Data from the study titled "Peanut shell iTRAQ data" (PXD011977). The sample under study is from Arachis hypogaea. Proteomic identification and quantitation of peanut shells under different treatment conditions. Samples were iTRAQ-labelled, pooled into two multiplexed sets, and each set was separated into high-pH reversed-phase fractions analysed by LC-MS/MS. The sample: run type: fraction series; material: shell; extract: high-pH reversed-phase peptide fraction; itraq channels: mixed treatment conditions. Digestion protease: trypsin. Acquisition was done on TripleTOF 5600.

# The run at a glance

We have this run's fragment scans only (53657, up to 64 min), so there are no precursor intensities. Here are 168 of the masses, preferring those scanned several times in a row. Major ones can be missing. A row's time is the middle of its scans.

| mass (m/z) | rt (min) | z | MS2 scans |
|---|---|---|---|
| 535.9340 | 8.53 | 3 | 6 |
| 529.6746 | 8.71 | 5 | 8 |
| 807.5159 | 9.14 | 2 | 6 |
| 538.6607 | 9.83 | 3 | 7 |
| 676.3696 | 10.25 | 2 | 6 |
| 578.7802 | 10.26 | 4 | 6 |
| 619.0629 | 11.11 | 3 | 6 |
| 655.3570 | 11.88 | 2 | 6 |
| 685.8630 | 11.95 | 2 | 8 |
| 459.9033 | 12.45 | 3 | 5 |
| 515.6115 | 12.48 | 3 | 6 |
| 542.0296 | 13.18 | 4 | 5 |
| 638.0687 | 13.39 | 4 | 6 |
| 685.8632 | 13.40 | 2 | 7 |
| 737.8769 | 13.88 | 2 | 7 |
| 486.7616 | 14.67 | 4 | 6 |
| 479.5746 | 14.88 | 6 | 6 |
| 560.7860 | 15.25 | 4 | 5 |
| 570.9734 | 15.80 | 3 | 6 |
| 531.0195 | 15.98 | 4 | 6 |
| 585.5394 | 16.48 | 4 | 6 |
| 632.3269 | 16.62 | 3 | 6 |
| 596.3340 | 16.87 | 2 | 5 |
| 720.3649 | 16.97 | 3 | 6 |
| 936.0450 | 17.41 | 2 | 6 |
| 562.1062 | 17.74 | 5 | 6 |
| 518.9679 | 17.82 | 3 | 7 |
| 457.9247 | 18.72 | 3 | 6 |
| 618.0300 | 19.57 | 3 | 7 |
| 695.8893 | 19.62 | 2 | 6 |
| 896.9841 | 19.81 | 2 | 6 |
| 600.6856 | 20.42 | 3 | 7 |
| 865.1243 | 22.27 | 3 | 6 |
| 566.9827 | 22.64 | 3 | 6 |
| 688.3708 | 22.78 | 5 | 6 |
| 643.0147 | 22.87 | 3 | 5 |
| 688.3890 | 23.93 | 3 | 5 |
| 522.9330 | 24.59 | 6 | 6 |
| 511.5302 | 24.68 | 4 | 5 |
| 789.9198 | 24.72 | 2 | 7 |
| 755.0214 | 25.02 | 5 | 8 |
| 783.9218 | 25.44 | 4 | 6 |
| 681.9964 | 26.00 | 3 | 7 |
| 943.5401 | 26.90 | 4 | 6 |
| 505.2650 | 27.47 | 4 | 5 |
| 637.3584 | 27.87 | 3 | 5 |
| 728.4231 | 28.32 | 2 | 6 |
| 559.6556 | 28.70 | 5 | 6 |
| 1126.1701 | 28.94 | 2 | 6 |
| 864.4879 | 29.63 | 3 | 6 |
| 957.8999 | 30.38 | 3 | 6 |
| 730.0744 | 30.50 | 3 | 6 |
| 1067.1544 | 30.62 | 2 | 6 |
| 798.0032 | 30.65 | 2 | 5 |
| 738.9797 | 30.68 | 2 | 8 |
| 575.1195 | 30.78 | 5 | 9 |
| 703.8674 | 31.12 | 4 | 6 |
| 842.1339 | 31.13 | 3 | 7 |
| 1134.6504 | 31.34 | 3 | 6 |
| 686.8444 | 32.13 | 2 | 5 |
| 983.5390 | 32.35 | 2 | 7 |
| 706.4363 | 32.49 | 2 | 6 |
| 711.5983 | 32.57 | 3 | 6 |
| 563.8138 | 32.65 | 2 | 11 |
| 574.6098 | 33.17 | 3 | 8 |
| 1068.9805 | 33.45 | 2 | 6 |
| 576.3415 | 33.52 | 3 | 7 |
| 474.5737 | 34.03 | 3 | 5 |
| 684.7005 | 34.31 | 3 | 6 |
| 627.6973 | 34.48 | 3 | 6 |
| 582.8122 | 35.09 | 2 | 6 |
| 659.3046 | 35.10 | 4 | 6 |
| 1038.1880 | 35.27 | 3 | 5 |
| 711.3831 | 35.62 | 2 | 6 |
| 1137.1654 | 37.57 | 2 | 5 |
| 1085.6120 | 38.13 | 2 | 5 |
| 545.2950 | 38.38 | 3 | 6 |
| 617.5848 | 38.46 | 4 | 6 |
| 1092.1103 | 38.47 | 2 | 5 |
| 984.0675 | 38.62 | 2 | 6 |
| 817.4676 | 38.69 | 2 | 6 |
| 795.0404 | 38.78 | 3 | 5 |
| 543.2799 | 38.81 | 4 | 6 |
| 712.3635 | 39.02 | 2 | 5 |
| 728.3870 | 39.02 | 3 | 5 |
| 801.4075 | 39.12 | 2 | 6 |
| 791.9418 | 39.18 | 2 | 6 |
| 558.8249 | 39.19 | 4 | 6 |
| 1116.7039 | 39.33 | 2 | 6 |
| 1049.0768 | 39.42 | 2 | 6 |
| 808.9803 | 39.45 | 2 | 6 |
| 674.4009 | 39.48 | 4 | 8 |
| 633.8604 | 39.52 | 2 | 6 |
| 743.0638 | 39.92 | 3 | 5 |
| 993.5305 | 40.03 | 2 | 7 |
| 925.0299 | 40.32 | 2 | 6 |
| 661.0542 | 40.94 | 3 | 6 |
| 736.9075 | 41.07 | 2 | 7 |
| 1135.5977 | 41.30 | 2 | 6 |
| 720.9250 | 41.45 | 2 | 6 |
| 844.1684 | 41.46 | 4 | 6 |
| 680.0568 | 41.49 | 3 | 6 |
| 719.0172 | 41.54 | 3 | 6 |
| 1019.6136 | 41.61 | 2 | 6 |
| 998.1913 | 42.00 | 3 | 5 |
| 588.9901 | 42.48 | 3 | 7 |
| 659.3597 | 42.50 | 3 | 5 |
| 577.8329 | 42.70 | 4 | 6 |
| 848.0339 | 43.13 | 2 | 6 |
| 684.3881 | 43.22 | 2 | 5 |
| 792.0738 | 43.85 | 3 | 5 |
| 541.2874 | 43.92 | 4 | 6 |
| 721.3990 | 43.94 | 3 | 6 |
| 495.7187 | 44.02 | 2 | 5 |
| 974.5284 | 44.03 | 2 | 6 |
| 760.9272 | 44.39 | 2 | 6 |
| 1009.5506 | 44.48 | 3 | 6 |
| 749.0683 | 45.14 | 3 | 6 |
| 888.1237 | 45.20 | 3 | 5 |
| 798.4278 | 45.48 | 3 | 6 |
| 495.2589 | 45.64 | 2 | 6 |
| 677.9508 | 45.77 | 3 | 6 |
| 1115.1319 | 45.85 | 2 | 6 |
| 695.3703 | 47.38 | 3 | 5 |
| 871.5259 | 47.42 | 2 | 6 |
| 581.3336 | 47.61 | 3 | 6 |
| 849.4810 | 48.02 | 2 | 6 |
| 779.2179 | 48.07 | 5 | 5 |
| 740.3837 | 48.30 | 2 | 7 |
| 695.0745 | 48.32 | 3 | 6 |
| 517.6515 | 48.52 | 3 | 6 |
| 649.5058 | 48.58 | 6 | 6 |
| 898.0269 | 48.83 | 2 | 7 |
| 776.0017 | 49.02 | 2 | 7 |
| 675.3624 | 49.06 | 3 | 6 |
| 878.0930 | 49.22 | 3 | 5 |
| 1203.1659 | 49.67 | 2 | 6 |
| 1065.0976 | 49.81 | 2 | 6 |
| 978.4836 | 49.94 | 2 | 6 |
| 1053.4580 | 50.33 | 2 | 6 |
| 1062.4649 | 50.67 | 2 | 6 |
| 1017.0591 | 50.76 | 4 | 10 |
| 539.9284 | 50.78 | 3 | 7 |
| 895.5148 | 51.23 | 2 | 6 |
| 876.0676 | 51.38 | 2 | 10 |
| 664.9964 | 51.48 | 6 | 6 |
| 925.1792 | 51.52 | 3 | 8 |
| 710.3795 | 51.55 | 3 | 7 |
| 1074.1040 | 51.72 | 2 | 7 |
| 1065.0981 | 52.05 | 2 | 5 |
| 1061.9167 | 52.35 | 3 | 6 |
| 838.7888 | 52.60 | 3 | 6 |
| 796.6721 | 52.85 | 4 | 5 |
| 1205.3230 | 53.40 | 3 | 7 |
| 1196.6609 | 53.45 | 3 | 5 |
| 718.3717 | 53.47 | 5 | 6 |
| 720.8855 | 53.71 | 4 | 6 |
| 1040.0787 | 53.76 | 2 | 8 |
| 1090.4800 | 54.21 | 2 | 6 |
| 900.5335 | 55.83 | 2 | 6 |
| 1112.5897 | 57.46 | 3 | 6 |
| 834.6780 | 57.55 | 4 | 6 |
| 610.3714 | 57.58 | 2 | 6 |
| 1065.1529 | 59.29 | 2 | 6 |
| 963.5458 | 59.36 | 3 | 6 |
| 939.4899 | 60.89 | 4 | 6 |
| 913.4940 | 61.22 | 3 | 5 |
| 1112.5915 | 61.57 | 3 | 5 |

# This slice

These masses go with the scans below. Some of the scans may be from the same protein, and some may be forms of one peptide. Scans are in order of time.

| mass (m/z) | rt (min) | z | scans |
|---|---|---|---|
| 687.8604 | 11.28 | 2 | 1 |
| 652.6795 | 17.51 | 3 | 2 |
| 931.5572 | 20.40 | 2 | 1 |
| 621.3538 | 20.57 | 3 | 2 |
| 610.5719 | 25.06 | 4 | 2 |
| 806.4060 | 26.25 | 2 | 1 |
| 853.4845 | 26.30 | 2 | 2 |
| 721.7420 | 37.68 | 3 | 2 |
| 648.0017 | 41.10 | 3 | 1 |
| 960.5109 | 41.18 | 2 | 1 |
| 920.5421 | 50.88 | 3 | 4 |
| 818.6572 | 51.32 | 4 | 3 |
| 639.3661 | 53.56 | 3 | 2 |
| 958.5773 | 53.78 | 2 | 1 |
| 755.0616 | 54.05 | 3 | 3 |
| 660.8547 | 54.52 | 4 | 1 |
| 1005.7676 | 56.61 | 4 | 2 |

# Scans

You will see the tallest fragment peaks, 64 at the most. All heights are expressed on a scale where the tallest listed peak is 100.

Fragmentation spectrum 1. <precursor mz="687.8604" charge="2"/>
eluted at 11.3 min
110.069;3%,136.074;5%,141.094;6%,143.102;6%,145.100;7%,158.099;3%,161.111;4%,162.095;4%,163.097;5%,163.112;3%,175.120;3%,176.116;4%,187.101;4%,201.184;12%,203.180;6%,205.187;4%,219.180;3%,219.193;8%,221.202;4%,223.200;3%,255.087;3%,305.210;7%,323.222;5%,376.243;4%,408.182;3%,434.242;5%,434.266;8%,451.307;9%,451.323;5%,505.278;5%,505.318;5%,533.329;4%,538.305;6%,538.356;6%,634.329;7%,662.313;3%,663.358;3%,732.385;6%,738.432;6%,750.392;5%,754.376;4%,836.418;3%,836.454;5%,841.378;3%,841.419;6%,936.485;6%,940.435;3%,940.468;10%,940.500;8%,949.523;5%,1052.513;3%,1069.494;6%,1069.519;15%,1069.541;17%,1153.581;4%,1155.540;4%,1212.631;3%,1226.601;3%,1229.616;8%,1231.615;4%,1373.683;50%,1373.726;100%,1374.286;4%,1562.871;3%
Annotated peaks:
mz,ion
175.120,y1+
538.305,y4+
754.376,y6+
841.419,y7+
940.468,y8+
434.266,b1+
533.329,b2+
836.418,b5+
949.523,b6+
408.182,y3-NH3+
1373.726,prec+
136.074,imm. Y
Top hit: [+304.2054]-EVSSELYSR as its M+1 isotope, probability 80%; anything else, probability 20%

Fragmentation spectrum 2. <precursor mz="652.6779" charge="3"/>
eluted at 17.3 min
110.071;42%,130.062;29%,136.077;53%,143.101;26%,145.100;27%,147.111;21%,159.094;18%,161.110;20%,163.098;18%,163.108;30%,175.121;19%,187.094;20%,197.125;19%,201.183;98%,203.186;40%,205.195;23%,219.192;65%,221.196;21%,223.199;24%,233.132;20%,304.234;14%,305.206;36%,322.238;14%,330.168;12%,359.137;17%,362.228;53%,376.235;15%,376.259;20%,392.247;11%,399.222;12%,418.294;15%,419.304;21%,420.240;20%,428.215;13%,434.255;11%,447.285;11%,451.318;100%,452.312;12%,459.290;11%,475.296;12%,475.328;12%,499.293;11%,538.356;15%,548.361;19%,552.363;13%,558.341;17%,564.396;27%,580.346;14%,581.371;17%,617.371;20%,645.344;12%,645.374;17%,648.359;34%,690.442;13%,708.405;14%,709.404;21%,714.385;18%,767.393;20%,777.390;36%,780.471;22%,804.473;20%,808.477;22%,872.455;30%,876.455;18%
Annotated peaks:
mz,ion
451.318,y1+
538.356,y2+
780.471,y4+
420.240,b1+
648.359,b3+
777.390,b4+
876.455,b5+
392.247,a1+
330.168,EIS internal
110.071,imm. H
136.077,imm. Y
Top hit: [+304.2054]-DLDEVHYEISK[+304.2054], probability 75%; [+304.2054]-GPWSATNEDELK[+304.2054] as its M+1 isotope, probability 5%; anything else, probability 20%
The evidence is split between these peptides.

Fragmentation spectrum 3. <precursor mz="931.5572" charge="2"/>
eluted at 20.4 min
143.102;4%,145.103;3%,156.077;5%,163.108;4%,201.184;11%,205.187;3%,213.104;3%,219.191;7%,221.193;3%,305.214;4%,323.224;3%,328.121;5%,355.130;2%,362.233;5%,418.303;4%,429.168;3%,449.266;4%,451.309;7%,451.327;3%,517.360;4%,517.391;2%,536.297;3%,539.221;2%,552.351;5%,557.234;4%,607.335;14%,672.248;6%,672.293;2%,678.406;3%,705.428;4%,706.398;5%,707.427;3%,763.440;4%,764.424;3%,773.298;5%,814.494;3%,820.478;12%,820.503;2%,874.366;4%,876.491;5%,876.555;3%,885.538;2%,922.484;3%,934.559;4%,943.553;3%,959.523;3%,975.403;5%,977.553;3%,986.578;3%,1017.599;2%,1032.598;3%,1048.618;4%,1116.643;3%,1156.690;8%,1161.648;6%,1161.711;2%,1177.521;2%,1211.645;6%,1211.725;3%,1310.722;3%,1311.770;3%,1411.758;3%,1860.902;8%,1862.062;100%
Annotated peaks:
mz,ion
814.494,y4+
885.538,y5+
986.578,y6+
1156.690,y8+
362.233,b1+
449.266,b2+
536.297,b3+
607.335,b4+
706.398,b5+
977.553,b8+
1211.645,b10+
1310.722,b11+
1411.758,b12+
678.406,a5+
305.214,intact tag
Top hit: [+304.2054]-GSSAVGLTAYVTK[+304.2054], probability 99%

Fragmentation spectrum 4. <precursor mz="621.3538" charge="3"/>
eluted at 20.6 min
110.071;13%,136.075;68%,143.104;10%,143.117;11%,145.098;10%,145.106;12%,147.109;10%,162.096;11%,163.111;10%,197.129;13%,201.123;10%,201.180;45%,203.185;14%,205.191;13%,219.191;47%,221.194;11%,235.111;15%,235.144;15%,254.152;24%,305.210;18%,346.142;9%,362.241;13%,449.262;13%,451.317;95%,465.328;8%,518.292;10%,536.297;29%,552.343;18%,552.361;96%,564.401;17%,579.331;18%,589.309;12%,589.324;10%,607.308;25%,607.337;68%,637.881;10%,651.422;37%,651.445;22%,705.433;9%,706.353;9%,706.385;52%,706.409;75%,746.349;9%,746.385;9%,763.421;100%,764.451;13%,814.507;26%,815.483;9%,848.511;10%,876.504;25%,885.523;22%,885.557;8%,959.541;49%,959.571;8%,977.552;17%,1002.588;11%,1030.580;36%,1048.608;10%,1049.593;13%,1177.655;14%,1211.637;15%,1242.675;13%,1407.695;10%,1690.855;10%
The same neutral mass as scan 3, in a different charge state and at about the same time. The peaks in common include scan 3's b2+, b3+, b4+, b5+, b8+, b10+, y4+ and y5+.
Annotated peaks:
mz,ion
451.317,y1+
552.361,y2+
651.445,y3+
814.507,y4+
885.523,y5+
362.241,b1+
449.262,b2+
536.297,b3+
607.337,b4+
706.409,b5+
763.421,b6+
876.504,b7+
977.552,b8+
1048.608,b9+
1211.637,b10+
518.292,b3-H2O+
589.324,b4-H2O+
959.541,b8-H2O+
1030.580,b9-H2O+
848.511,a7+
201.123,VT internal
136.075,imm. Y
305.210,intact tag
Top hit: [+304.2054]-GSSAVGLTAYVTK[+304.2054], probability 99%

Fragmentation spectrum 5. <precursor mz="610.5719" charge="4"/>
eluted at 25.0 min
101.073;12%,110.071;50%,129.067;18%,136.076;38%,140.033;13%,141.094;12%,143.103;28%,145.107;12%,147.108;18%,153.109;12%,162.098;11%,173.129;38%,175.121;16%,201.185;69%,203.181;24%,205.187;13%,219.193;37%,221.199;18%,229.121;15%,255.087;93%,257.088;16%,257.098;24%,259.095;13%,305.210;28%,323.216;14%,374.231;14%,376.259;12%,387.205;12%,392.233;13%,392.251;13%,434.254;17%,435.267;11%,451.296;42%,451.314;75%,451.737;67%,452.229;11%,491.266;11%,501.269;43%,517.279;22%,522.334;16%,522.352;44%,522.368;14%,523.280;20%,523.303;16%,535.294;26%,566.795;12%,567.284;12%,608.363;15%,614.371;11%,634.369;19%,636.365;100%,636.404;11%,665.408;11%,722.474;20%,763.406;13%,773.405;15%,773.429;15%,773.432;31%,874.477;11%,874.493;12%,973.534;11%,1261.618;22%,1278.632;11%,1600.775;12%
Annotated peaks:
mz,ion
451.314,y1+
522.352,y2+
722.474,y4+
392.251,b1+
523.280,b2+
636.365,b3+
773.429,b4+
451.737,b5++
501.269,b6++
566.795,b7++
1261.618,b8+
1600.775,b11-H2O+
608.363,a3+
110.071,imm. H
305.210,intact tag
Top hit: [+304.2054]-SMLHEVMEQQTVSIAK[+304.2054], probability 99%

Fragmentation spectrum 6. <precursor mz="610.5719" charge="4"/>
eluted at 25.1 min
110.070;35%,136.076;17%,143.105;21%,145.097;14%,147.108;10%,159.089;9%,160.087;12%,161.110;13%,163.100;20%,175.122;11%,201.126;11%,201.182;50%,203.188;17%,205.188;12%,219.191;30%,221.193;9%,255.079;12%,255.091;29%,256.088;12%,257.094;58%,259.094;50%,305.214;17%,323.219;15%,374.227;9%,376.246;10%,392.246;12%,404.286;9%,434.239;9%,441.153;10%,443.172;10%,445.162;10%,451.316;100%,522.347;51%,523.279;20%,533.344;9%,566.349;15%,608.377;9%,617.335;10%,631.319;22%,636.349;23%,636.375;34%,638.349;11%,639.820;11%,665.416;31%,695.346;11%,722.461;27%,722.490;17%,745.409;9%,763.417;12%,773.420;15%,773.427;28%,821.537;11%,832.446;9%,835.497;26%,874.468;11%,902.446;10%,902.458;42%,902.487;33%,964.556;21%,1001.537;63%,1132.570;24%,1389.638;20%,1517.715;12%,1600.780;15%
The same precursor as scan 5 and at about the same time. The peaks in common include that scan's b1+, b2+, b3+, b4+, y1+, y2+ and y4+.
Annotated peaks:
mz,ion
451.316,y1+
522.347,y2+
722.461,y4+
821.537,y5+
902.487,y13++
392.246,b1+
523.279,b2+
636.375,b3+
773.427,b4+
902.458,b5+
1001.537,b6+
1132.570,b7+
631.319,b8++
695.346,b9++
1517.715,b10+
1600.780,b11-H2O+
608.377,a3+
874.468,a5+
110.070,imm. H
305.214,intact tag
Top hit: [+304.2054]-SMLHEVMEQQTVSIAK[+304.2054], probability 99%

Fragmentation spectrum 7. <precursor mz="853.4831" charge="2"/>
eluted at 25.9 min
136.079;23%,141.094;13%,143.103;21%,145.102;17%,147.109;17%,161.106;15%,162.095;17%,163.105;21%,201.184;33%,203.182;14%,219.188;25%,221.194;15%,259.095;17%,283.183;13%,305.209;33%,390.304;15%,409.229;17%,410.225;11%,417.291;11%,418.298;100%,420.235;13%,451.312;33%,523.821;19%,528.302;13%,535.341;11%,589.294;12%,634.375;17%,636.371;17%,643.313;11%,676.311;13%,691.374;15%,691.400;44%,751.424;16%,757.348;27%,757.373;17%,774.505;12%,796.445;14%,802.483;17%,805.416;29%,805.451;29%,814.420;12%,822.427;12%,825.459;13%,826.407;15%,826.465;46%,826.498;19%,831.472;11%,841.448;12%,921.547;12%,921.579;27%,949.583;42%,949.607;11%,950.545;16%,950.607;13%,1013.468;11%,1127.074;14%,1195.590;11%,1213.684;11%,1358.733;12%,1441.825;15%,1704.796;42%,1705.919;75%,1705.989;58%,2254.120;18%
Annotated peaks: nothing assigned
Top hit: no peptide assigned

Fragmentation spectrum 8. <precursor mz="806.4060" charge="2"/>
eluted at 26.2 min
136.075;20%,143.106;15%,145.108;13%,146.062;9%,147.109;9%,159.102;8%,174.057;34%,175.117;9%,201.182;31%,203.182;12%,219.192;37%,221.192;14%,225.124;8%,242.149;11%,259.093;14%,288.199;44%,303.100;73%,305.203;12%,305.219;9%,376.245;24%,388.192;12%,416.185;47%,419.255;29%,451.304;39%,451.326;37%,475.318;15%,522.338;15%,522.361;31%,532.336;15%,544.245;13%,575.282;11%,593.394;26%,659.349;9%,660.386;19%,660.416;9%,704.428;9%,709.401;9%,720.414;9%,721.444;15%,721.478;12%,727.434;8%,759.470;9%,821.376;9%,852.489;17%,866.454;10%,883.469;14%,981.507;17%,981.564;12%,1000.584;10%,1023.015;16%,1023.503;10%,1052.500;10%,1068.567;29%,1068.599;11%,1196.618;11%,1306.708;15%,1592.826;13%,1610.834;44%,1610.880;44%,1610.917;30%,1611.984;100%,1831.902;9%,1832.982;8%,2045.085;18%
Annotated peaks:
mz,ion
451.326,y1+
522.361,y2+
593.394,y3+
721.444,y4+
852.489,y5+
1068.567,y7+
1196.618,y8+
174.057,b1+
303.100,b2+
416.185,b3+
544.245,b4+
704.428,y4-NH3+
146.062,a1+
388.192,a3+
Top hit: [+42.0106]-MELQSEMQAAK[+304.2054], probability 99%

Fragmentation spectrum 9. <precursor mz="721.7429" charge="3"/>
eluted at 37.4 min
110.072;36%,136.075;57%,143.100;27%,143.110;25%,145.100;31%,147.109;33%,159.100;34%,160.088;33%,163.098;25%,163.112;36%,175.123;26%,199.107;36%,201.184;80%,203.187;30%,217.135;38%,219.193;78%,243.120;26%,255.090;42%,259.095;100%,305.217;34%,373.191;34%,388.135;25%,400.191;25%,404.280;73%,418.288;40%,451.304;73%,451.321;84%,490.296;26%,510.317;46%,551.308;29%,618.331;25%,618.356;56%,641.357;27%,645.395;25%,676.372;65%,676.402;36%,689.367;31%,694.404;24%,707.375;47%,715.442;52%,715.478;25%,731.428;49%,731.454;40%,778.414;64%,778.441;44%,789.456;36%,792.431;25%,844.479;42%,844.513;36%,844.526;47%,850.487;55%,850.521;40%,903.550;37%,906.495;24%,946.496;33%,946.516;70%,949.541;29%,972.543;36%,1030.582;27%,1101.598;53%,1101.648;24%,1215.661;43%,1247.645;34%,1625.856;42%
Annotated peaks:
mz,ion
451.321,y1+
694.404,y3+
850.487,y5+
490.296,b2+
618.356,b3+
731.428,b4+
844.526,b5+
1030.582,b7+
676.402,y3-H2O+
Top hit: [+304.2054]-NAQLIADAIVGVNEK[+304.2054], probability 99%

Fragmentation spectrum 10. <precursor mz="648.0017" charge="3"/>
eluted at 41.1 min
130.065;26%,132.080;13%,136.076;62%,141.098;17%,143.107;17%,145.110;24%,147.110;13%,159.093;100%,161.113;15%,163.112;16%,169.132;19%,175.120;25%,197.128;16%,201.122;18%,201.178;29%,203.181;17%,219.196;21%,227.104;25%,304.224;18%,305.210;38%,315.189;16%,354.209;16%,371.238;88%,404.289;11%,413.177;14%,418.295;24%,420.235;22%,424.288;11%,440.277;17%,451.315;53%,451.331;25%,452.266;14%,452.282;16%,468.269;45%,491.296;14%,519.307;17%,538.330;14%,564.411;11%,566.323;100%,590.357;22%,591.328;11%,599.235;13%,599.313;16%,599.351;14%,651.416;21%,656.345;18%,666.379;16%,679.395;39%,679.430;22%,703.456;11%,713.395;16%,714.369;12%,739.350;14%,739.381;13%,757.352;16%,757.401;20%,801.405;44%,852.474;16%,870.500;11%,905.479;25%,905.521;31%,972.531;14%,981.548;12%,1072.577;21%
Annotated peaks:
mz,ion
175.120,y1+
371.238,y3+
599.351,y5+
714.369,y6+
801.405,y7+
1072.577,y10+
468.269,b1+
599.313,b2+
656.345,b3+
757.401,b4+
354.209,y3-NH3+
739.381,b4-H2O+
852.474,b5-H2O+
440.277,a1+
136.076,imm. Y
305.210,intact tag
Top hit: [+304.2054]-YMGTITGISDLDPVR, probability 99%

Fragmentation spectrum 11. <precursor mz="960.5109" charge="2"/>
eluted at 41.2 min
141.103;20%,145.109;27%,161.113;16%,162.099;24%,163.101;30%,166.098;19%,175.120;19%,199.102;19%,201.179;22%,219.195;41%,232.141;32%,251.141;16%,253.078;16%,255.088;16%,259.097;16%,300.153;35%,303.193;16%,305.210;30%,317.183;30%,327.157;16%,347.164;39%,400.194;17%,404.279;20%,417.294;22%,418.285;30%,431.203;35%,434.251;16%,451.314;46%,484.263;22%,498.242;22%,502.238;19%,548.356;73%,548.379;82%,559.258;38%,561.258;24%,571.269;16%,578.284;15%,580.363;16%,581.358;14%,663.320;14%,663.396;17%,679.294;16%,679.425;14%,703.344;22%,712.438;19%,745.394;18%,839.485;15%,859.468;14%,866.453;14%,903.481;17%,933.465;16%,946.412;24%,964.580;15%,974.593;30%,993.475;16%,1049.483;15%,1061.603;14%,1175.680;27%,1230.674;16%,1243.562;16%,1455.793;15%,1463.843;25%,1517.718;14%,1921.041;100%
Annotated peaks:
mz,ion
451.314,y1+
548.379,y2+
663.396,y3+
974.593,y6+
1061.603,y7+
1175.680,y8+
745.394,y11++
300.153,b3+
431.203,b4+
502.238,b5+
559.258,b6+
946.412,b9+
Top hit: [+42.0106]-GSLMAGWNSPTLDPK[+304.2054], probability 99%

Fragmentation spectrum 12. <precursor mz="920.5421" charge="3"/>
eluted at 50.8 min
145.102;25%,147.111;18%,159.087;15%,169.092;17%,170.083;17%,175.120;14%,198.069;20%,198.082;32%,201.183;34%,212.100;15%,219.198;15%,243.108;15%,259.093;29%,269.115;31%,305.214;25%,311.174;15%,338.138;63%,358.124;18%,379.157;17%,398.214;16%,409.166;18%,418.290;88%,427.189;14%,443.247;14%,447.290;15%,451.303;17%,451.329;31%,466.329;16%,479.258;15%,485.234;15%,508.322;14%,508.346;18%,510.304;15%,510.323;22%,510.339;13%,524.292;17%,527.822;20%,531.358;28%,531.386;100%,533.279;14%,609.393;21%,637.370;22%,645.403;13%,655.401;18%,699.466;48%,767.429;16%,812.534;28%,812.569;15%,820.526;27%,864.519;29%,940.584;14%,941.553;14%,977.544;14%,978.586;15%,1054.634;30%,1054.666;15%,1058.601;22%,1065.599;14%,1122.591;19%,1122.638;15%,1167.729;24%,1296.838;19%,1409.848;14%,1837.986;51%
Annotated peaks: nothing assigned
Top hit: unidentified

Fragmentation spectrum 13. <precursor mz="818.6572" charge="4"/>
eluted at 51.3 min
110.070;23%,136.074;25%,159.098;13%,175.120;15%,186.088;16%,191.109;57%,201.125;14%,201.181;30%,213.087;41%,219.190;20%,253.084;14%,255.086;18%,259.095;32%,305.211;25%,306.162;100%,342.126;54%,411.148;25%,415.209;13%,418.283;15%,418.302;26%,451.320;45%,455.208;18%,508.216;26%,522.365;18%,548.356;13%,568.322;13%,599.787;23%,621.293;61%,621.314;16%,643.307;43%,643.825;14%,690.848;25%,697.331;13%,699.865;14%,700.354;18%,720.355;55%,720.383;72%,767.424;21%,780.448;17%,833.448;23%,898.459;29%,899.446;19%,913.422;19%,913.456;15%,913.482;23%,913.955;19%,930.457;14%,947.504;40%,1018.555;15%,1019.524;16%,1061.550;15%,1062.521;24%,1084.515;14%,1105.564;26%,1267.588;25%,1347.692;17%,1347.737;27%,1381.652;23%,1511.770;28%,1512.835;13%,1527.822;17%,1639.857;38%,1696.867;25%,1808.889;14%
Annotated peaks:
mz,ion
175.120,y1+
306.162,y2+
508.216,y4+
621.293,y5+
720.383,y6+
833.448,y7+
947.504,y8+
1018.555,y9+
1105.564,y10+
418.302,b1+
767.424,b4+
898.459,b5+
599.787,b7++
643.307,b8++
699.865,b9++
1511.770,b10+
1639.857,b11+
1696.867,b12+
913.456,b13++
930.457,y8-NH3+
1267.588,b8-H2O+
690.848,b9-H2O++
1808.889,b13-NH3+
186.088,QG internal
201.125,SL internal
213.087,PD internal
110.070,imm. H
136.074,imm. Y
305.211,intact tag
913.955,b13++ M+1
Top hit: [+304.2054]-LYEGMYHSLIQGEPDESANLVLSDMR, probability 99%

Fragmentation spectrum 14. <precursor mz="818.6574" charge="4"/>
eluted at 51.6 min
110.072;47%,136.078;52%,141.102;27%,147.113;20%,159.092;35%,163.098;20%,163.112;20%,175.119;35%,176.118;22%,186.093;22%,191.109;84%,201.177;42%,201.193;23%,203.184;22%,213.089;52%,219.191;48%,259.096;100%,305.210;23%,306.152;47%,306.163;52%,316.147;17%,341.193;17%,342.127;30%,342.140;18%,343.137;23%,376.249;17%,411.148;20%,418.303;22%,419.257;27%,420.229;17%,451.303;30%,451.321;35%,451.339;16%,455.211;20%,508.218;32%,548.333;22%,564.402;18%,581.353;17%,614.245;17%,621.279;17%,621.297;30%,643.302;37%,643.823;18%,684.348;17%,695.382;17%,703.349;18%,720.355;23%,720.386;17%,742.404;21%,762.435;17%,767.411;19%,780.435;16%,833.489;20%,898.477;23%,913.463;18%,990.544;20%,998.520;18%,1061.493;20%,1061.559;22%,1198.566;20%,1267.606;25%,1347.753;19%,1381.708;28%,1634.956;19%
The same precursor as scan 13 and at about the same time. Recurring here: that scan's b4+, b5+, b8++, b13++, y1+, y2+, y4+ and y5+.
Annotated peaks:
mz,ion
175.119,y1+
306.163,y2+
508.218,y4+
621.297,y5+
418.303,b1+
581.353,b2+
767.411,b4+
898.477,b5+
1198.566,b7+
643.302,b8++
913.463,b13++
703.349,y6-NH3+
1267.606,b8-H2O+
342.127,EPD internal
614.245,PDESAN internal
110.072,imm. H
136.078,imm. Y
305.210,intact tag
Top hit: [+304.2054]-LYEGMYHSLIQGEPDESANLVLSDMR, probability 90%

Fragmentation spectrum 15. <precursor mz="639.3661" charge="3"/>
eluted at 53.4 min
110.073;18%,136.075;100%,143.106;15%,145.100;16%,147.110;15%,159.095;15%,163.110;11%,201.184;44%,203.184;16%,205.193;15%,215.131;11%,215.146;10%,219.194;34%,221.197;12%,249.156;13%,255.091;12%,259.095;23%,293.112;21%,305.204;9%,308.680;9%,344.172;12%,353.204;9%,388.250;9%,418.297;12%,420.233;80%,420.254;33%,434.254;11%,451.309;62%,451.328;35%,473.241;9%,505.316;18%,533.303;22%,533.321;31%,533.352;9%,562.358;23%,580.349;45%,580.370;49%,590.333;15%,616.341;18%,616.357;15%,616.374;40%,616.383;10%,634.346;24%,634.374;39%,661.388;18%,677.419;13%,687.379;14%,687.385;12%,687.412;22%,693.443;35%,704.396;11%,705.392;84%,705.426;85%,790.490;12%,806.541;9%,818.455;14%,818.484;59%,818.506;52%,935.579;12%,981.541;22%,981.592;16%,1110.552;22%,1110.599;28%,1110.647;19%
Annotated peaks:
mz,ion
580.370,y2+
693.443,y3+
806.541,y4+
935.579,y5+
420.233,b1+
533.321,b2+
634.374,b3+
818.484,b5+
981.541,b6+
1110.599,b7+
562.358,y2-H2O+
616.357,b3-H2O+
687.385,b4-H2O+
136.075,imm. Y
Top hit: [+304.2054]-DLTAIYEILEK[+304.2054], probability 99%

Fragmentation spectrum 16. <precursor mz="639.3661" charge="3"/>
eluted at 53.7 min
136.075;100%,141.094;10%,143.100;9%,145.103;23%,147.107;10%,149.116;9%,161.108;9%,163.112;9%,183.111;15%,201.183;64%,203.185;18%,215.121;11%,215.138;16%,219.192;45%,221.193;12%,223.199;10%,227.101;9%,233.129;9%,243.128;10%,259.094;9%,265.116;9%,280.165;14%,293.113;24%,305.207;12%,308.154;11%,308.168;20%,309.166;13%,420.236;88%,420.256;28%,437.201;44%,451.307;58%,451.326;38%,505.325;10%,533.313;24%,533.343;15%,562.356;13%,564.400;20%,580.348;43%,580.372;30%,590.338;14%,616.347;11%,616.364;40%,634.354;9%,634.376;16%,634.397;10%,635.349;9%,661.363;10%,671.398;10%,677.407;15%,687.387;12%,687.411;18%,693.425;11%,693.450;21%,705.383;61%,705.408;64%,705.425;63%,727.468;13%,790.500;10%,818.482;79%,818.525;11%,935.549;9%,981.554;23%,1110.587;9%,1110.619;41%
The same precursor as scan 15 and at about the same time. Shared peaks include scan 15's b1+, b3+, b5+, b6+, b7+ and y3+.
Annotated peaks:
mz,ion
451.326,y1+
693.450,y3+
420.236,b1+
634.376,b3+
705.408,b4+
818.482,b5+
981.554,b6+
1110.587,b7+
562.356,y2-H2O+
616.364,b3-H2O+
687.387,b4-H2O+
505.325,a2+
790.500,a5+
136.075,imm. Y
Top hit: [+304.2054]-DLTAIYEILEK[+304.2054], probability 99%

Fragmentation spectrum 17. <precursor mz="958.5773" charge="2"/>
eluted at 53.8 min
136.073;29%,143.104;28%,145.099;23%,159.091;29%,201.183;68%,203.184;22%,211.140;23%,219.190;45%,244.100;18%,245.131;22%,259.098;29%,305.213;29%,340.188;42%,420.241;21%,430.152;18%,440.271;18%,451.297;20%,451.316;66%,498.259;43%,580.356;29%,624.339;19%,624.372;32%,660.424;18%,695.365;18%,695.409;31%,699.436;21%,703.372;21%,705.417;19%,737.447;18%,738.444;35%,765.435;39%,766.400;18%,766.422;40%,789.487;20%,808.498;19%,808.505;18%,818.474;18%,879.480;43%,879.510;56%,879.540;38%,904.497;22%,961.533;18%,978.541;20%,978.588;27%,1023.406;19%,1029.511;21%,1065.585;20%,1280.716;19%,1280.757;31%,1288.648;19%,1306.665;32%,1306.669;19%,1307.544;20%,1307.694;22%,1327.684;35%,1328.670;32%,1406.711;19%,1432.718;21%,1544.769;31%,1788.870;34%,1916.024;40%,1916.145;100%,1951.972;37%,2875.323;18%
The same neutral mass as scan 16, at another charge and at about the same time. The peaks in common include that scan's b1+, b4+ and y1+.
Annotated peaks:
mz,ion
451.316,y1+
580.356,y2+
420.241,b1+
705.417,b4+
789.487,y4-NH3+
136.073,imm. Y
305.213,intact tag
Top hit: [+304.2054]-DLTAIYEILEK[+304.2054], probability 60%; [+304.2054]-SFRIAASAPLPVLNR, probability 5%; anything else, probability 35%
The evidence is split between these peptides.

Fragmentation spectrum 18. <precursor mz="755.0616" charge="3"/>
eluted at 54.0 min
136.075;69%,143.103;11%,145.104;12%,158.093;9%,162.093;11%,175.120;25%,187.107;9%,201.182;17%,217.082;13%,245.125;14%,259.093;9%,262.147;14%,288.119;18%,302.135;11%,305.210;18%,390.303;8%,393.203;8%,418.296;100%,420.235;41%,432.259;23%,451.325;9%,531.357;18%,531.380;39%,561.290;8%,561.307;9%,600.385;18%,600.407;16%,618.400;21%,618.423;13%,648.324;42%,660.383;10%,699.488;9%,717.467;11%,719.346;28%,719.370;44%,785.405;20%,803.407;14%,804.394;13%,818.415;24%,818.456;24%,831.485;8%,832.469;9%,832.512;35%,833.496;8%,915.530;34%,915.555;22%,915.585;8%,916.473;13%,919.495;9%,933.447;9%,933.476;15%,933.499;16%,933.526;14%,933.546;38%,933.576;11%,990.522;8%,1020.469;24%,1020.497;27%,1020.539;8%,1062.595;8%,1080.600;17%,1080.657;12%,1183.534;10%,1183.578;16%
Annotated peaks:
mz,ion
175.120,y1+
262.147,y2+
432.259,y4+
561.307,y5+
648.324,y6+
719.370,y7+
933.476,y9+
1020.497,y10+
1183.578,y11+
418.296,b1+
531.380,b2+
618.423,b3+
717.467,b4+
832.512,b5+
933.546,b6+
158.093,y1-NH3+
245.125,y2-NH3+
600.407,b3-H2O+
915.555,b6-H2O+
1062.595,b7-H2O+
390.303,a1+
187.107,SV internal
217.082,DT internal
288.119,ASE internal
302.135,SVD internal
136.075,imm. Y
Top hit: [+304.2054]-LISVDTFYSDVASEAVSR, probability 99%

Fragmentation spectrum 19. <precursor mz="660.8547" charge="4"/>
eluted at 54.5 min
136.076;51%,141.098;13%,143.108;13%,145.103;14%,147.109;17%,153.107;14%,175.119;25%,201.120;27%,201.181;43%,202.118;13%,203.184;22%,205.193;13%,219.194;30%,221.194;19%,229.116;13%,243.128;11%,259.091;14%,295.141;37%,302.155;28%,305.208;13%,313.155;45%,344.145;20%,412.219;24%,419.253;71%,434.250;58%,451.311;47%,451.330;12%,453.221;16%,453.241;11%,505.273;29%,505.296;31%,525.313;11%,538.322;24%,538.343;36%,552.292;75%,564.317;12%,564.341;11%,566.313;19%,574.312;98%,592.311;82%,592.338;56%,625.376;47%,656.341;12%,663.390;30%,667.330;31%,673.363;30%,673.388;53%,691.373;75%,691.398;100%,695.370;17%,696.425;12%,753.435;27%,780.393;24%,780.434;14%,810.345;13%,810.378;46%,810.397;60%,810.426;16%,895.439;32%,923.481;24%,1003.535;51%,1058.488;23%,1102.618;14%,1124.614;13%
Annotated peaks:
mz,ion
451.311,y1+
538.343,y2+
625.376,y3+
696.425,y4+
753.435,y5+
1124.614,y8+
434.250,b1+
505.296,b2+
691.398,b4+
1003.535,b7+
1102.618,b8+
574.312,b3-H2O+
673.388,b4-H2O+
302.155,LMG internal
412.219,VPSQ internal
656.341,PSQVLM internal
Top hit: [+304.2054]-EASVPSQVLMGILEEGASSK[+304.2054], probability 99%

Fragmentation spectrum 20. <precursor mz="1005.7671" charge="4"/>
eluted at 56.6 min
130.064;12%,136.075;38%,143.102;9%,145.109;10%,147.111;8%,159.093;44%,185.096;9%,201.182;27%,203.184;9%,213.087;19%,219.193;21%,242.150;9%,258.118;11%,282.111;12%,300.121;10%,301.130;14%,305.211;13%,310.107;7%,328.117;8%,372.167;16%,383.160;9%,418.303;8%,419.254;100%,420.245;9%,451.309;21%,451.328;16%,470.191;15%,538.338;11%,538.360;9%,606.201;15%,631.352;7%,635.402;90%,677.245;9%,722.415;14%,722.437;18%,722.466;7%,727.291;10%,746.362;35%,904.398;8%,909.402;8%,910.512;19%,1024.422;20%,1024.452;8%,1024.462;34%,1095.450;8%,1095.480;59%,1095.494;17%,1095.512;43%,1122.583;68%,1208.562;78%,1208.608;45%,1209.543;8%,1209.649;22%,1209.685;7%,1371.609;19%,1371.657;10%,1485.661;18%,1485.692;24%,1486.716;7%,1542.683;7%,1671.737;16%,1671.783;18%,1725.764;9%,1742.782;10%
Annotated peaks:
mz,ion
538.360,y2+
635.402,y3+
722.437,y4+
910.512,y6+
1122.583,y8+
1209.649,y9+
419.254,b1+
746.362,b4+
1024.452,b6+
1095.494,b7+
1208.562,b8+
1371.657,b9+
1485.692,b10+
1671.737,b11+
1742.782,b12+
1725.764,b12-NH3+
213.087,PD internal
242.150,LQ internal
282.111,SPD-H2O internal
300.121,SPD internal
301.130,NW internal
372.167,NWA internal
606.201,PDDYD internal
677.245,PDDYDA internal
136.075,imm. Y
159.093,imm. W
305.211,intact tag
Top hit: [+304.2054]-NPDDYDALYNWALVLQESADNVSPDSTSPSK[+304.2054], probability 99%

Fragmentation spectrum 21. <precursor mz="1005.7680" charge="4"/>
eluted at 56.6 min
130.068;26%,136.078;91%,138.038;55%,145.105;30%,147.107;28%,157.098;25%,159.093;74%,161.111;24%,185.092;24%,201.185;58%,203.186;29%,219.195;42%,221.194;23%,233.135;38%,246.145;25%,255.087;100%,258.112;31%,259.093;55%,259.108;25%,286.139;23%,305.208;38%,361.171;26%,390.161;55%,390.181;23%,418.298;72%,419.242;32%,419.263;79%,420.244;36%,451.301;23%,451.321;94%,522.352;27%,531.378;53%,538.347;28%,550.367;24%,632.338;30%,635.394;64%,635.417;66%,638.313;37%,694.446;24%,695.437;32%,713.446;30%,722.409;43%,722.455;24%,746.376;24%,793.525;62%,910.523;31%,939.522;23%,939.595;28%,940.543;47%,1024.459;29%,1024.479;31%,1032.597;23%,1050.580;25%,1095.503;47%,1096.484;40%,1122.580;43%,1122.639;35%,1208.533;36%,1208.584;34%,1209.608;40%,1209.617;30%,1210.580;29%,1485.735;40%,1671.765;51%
The same precursor as scan 20 and at about the same time. The peaks in common include that scan's b6+, b7+, b8+, b11+, y2+, y3+, y6+ and y8+.
Annotated peaks:
mz,ion
451.321,y1+
538.347,y2+
635.394,y3+
910.523,y6+
1122.580,y8+
1209.617,y9+
419.263,b1+
746.376,b4+
1024.459,b6+
1095.503,b7+
1208.584,b8+
1671.765,b11+
286.139,TSP internal
136.078,imm. Y
159.093,imm. W
Top hit: [+304.2054]-NPDDYDALYNWALVLQESADNVSPDSTSPSK[+304.2054], probability 90%

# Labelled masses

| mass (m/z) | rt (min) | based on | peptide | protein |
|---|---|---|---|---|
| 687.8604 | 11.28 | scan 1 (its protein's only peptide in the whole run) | [+304.2054]-EVSSELYSR as its M+1 isotope (uncertain) | Pterin-binding domain-containing protein (A0A445CI71), if the peptide is right (rests on one peptide) |
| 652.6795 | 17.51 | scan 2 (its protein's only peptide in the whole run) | [+304.2054]-DLDEVHYEISK[+304.2054] (uncertain) | Uncharacterized protein (A0A445DIB1), if the peptide is right (rests on one peptide) |
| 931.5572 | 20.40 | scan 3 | [+304.2054]-GSSAVGLTAYVTK[+304.2054] | DNA replication licensing factor MCM4 (A0A445E2W4) |
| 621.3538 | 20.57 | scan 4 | [+304.2054]-GSSAVGLTAYVTK[+304.2054] | DNA replication licensing factor MCM4 (A0A445E2W4) |
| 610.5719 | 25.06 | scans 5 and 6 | [+304.2054]-SMLHEVMEQQTVSIAK[+304.2054] | DNA replication licensing factor MCM4 (A0A445E2W4) |
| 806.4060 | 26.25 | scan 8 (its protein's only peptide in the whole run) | [+42.0106]-MELQSEMQAAK[+304.2054] | isoflavone 7-O-methyltransferase (A0A444YBG4) (rests on one peptide) |
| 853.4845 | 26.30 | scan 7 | unknown | - |
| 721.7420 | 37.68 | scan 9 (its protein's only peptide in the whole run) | [+304.2054]-NAQLIADAIVGVNEK[+304.2054] | Myb/SANT-like domain-containing protein (A0A445C9X5) (rests on one peptide) |
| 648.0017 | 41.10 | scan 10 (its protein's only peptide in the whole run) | [+304.2054]-YMGTITGISDLDPVR | Auxin response factor (A0A445AF69) (rests on one peptide) |
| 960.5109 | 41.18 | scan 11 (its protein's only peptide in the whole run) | [+42.0106]-GSLMAGWNSPTLDPK[+304.2054] | Uncharacterized protein (A0A445CBW6) (rests on one peptide) |
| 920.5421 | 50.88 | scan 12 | unknown | - |
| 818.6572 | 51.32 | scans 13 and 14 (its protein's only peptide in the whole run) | [+304.2054]-LYEGMYHSLIQGEPDESANLVLSDMR | Serine aminopeptidase S33 domain-containing protein (A0A445ENS9) (rests on one peptide) |
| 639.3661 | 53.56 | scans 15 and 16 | [+304.2054]-DLTAIYEILEK[+304.2054] | non-specific serine/threonine protein kinase (A0A445BVR8) |
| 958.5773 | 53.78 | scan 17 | [+304.2054]-DLTAIYEILEK[+304.2054] (uncertain) | non-specific serine/threonine protein kinase (A0A445BVR8), if the peptide is right |
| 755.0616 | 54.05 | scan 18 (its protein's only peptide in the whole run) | [+304.2054]-LISVDTFYSDVASEAVSR | Pterin-binding domain-containing protein (A0A445CI71) (rests on one peptide) |
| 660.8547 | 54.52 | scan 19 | [+304.2054]-EASVPSQVLMGILEEGASSK[+304.2054] | non-specific serine/threonine protein kinase (A0A445BVR8) |
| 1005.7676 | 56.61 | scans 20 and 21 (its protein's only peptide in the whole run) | [+304.2054]-NPDDYDALYNWALVLQESADNVSPDSTSPSK[+304.2054] | SWIM-type domain-containing protein (A0A444XP13) (rests on one peptide) |

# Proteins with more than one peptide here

- Scans 3, 4, 5 and 6: 2 peptides of DNA replication licensing factor MCM4 (Ahy_A03g016326, A0A445E2W4). These scans cover residues 507-519 and 555-570 of its 839 residues.
- Scans 15, 16 and 19: 2 peptides of non-specific serine/threonine protein kinase (Ahy_A08g039125, A0A445BVR8). These scans cover residues 352-371 and 387-397 of its 527 residues. Scan 17 may belong here too.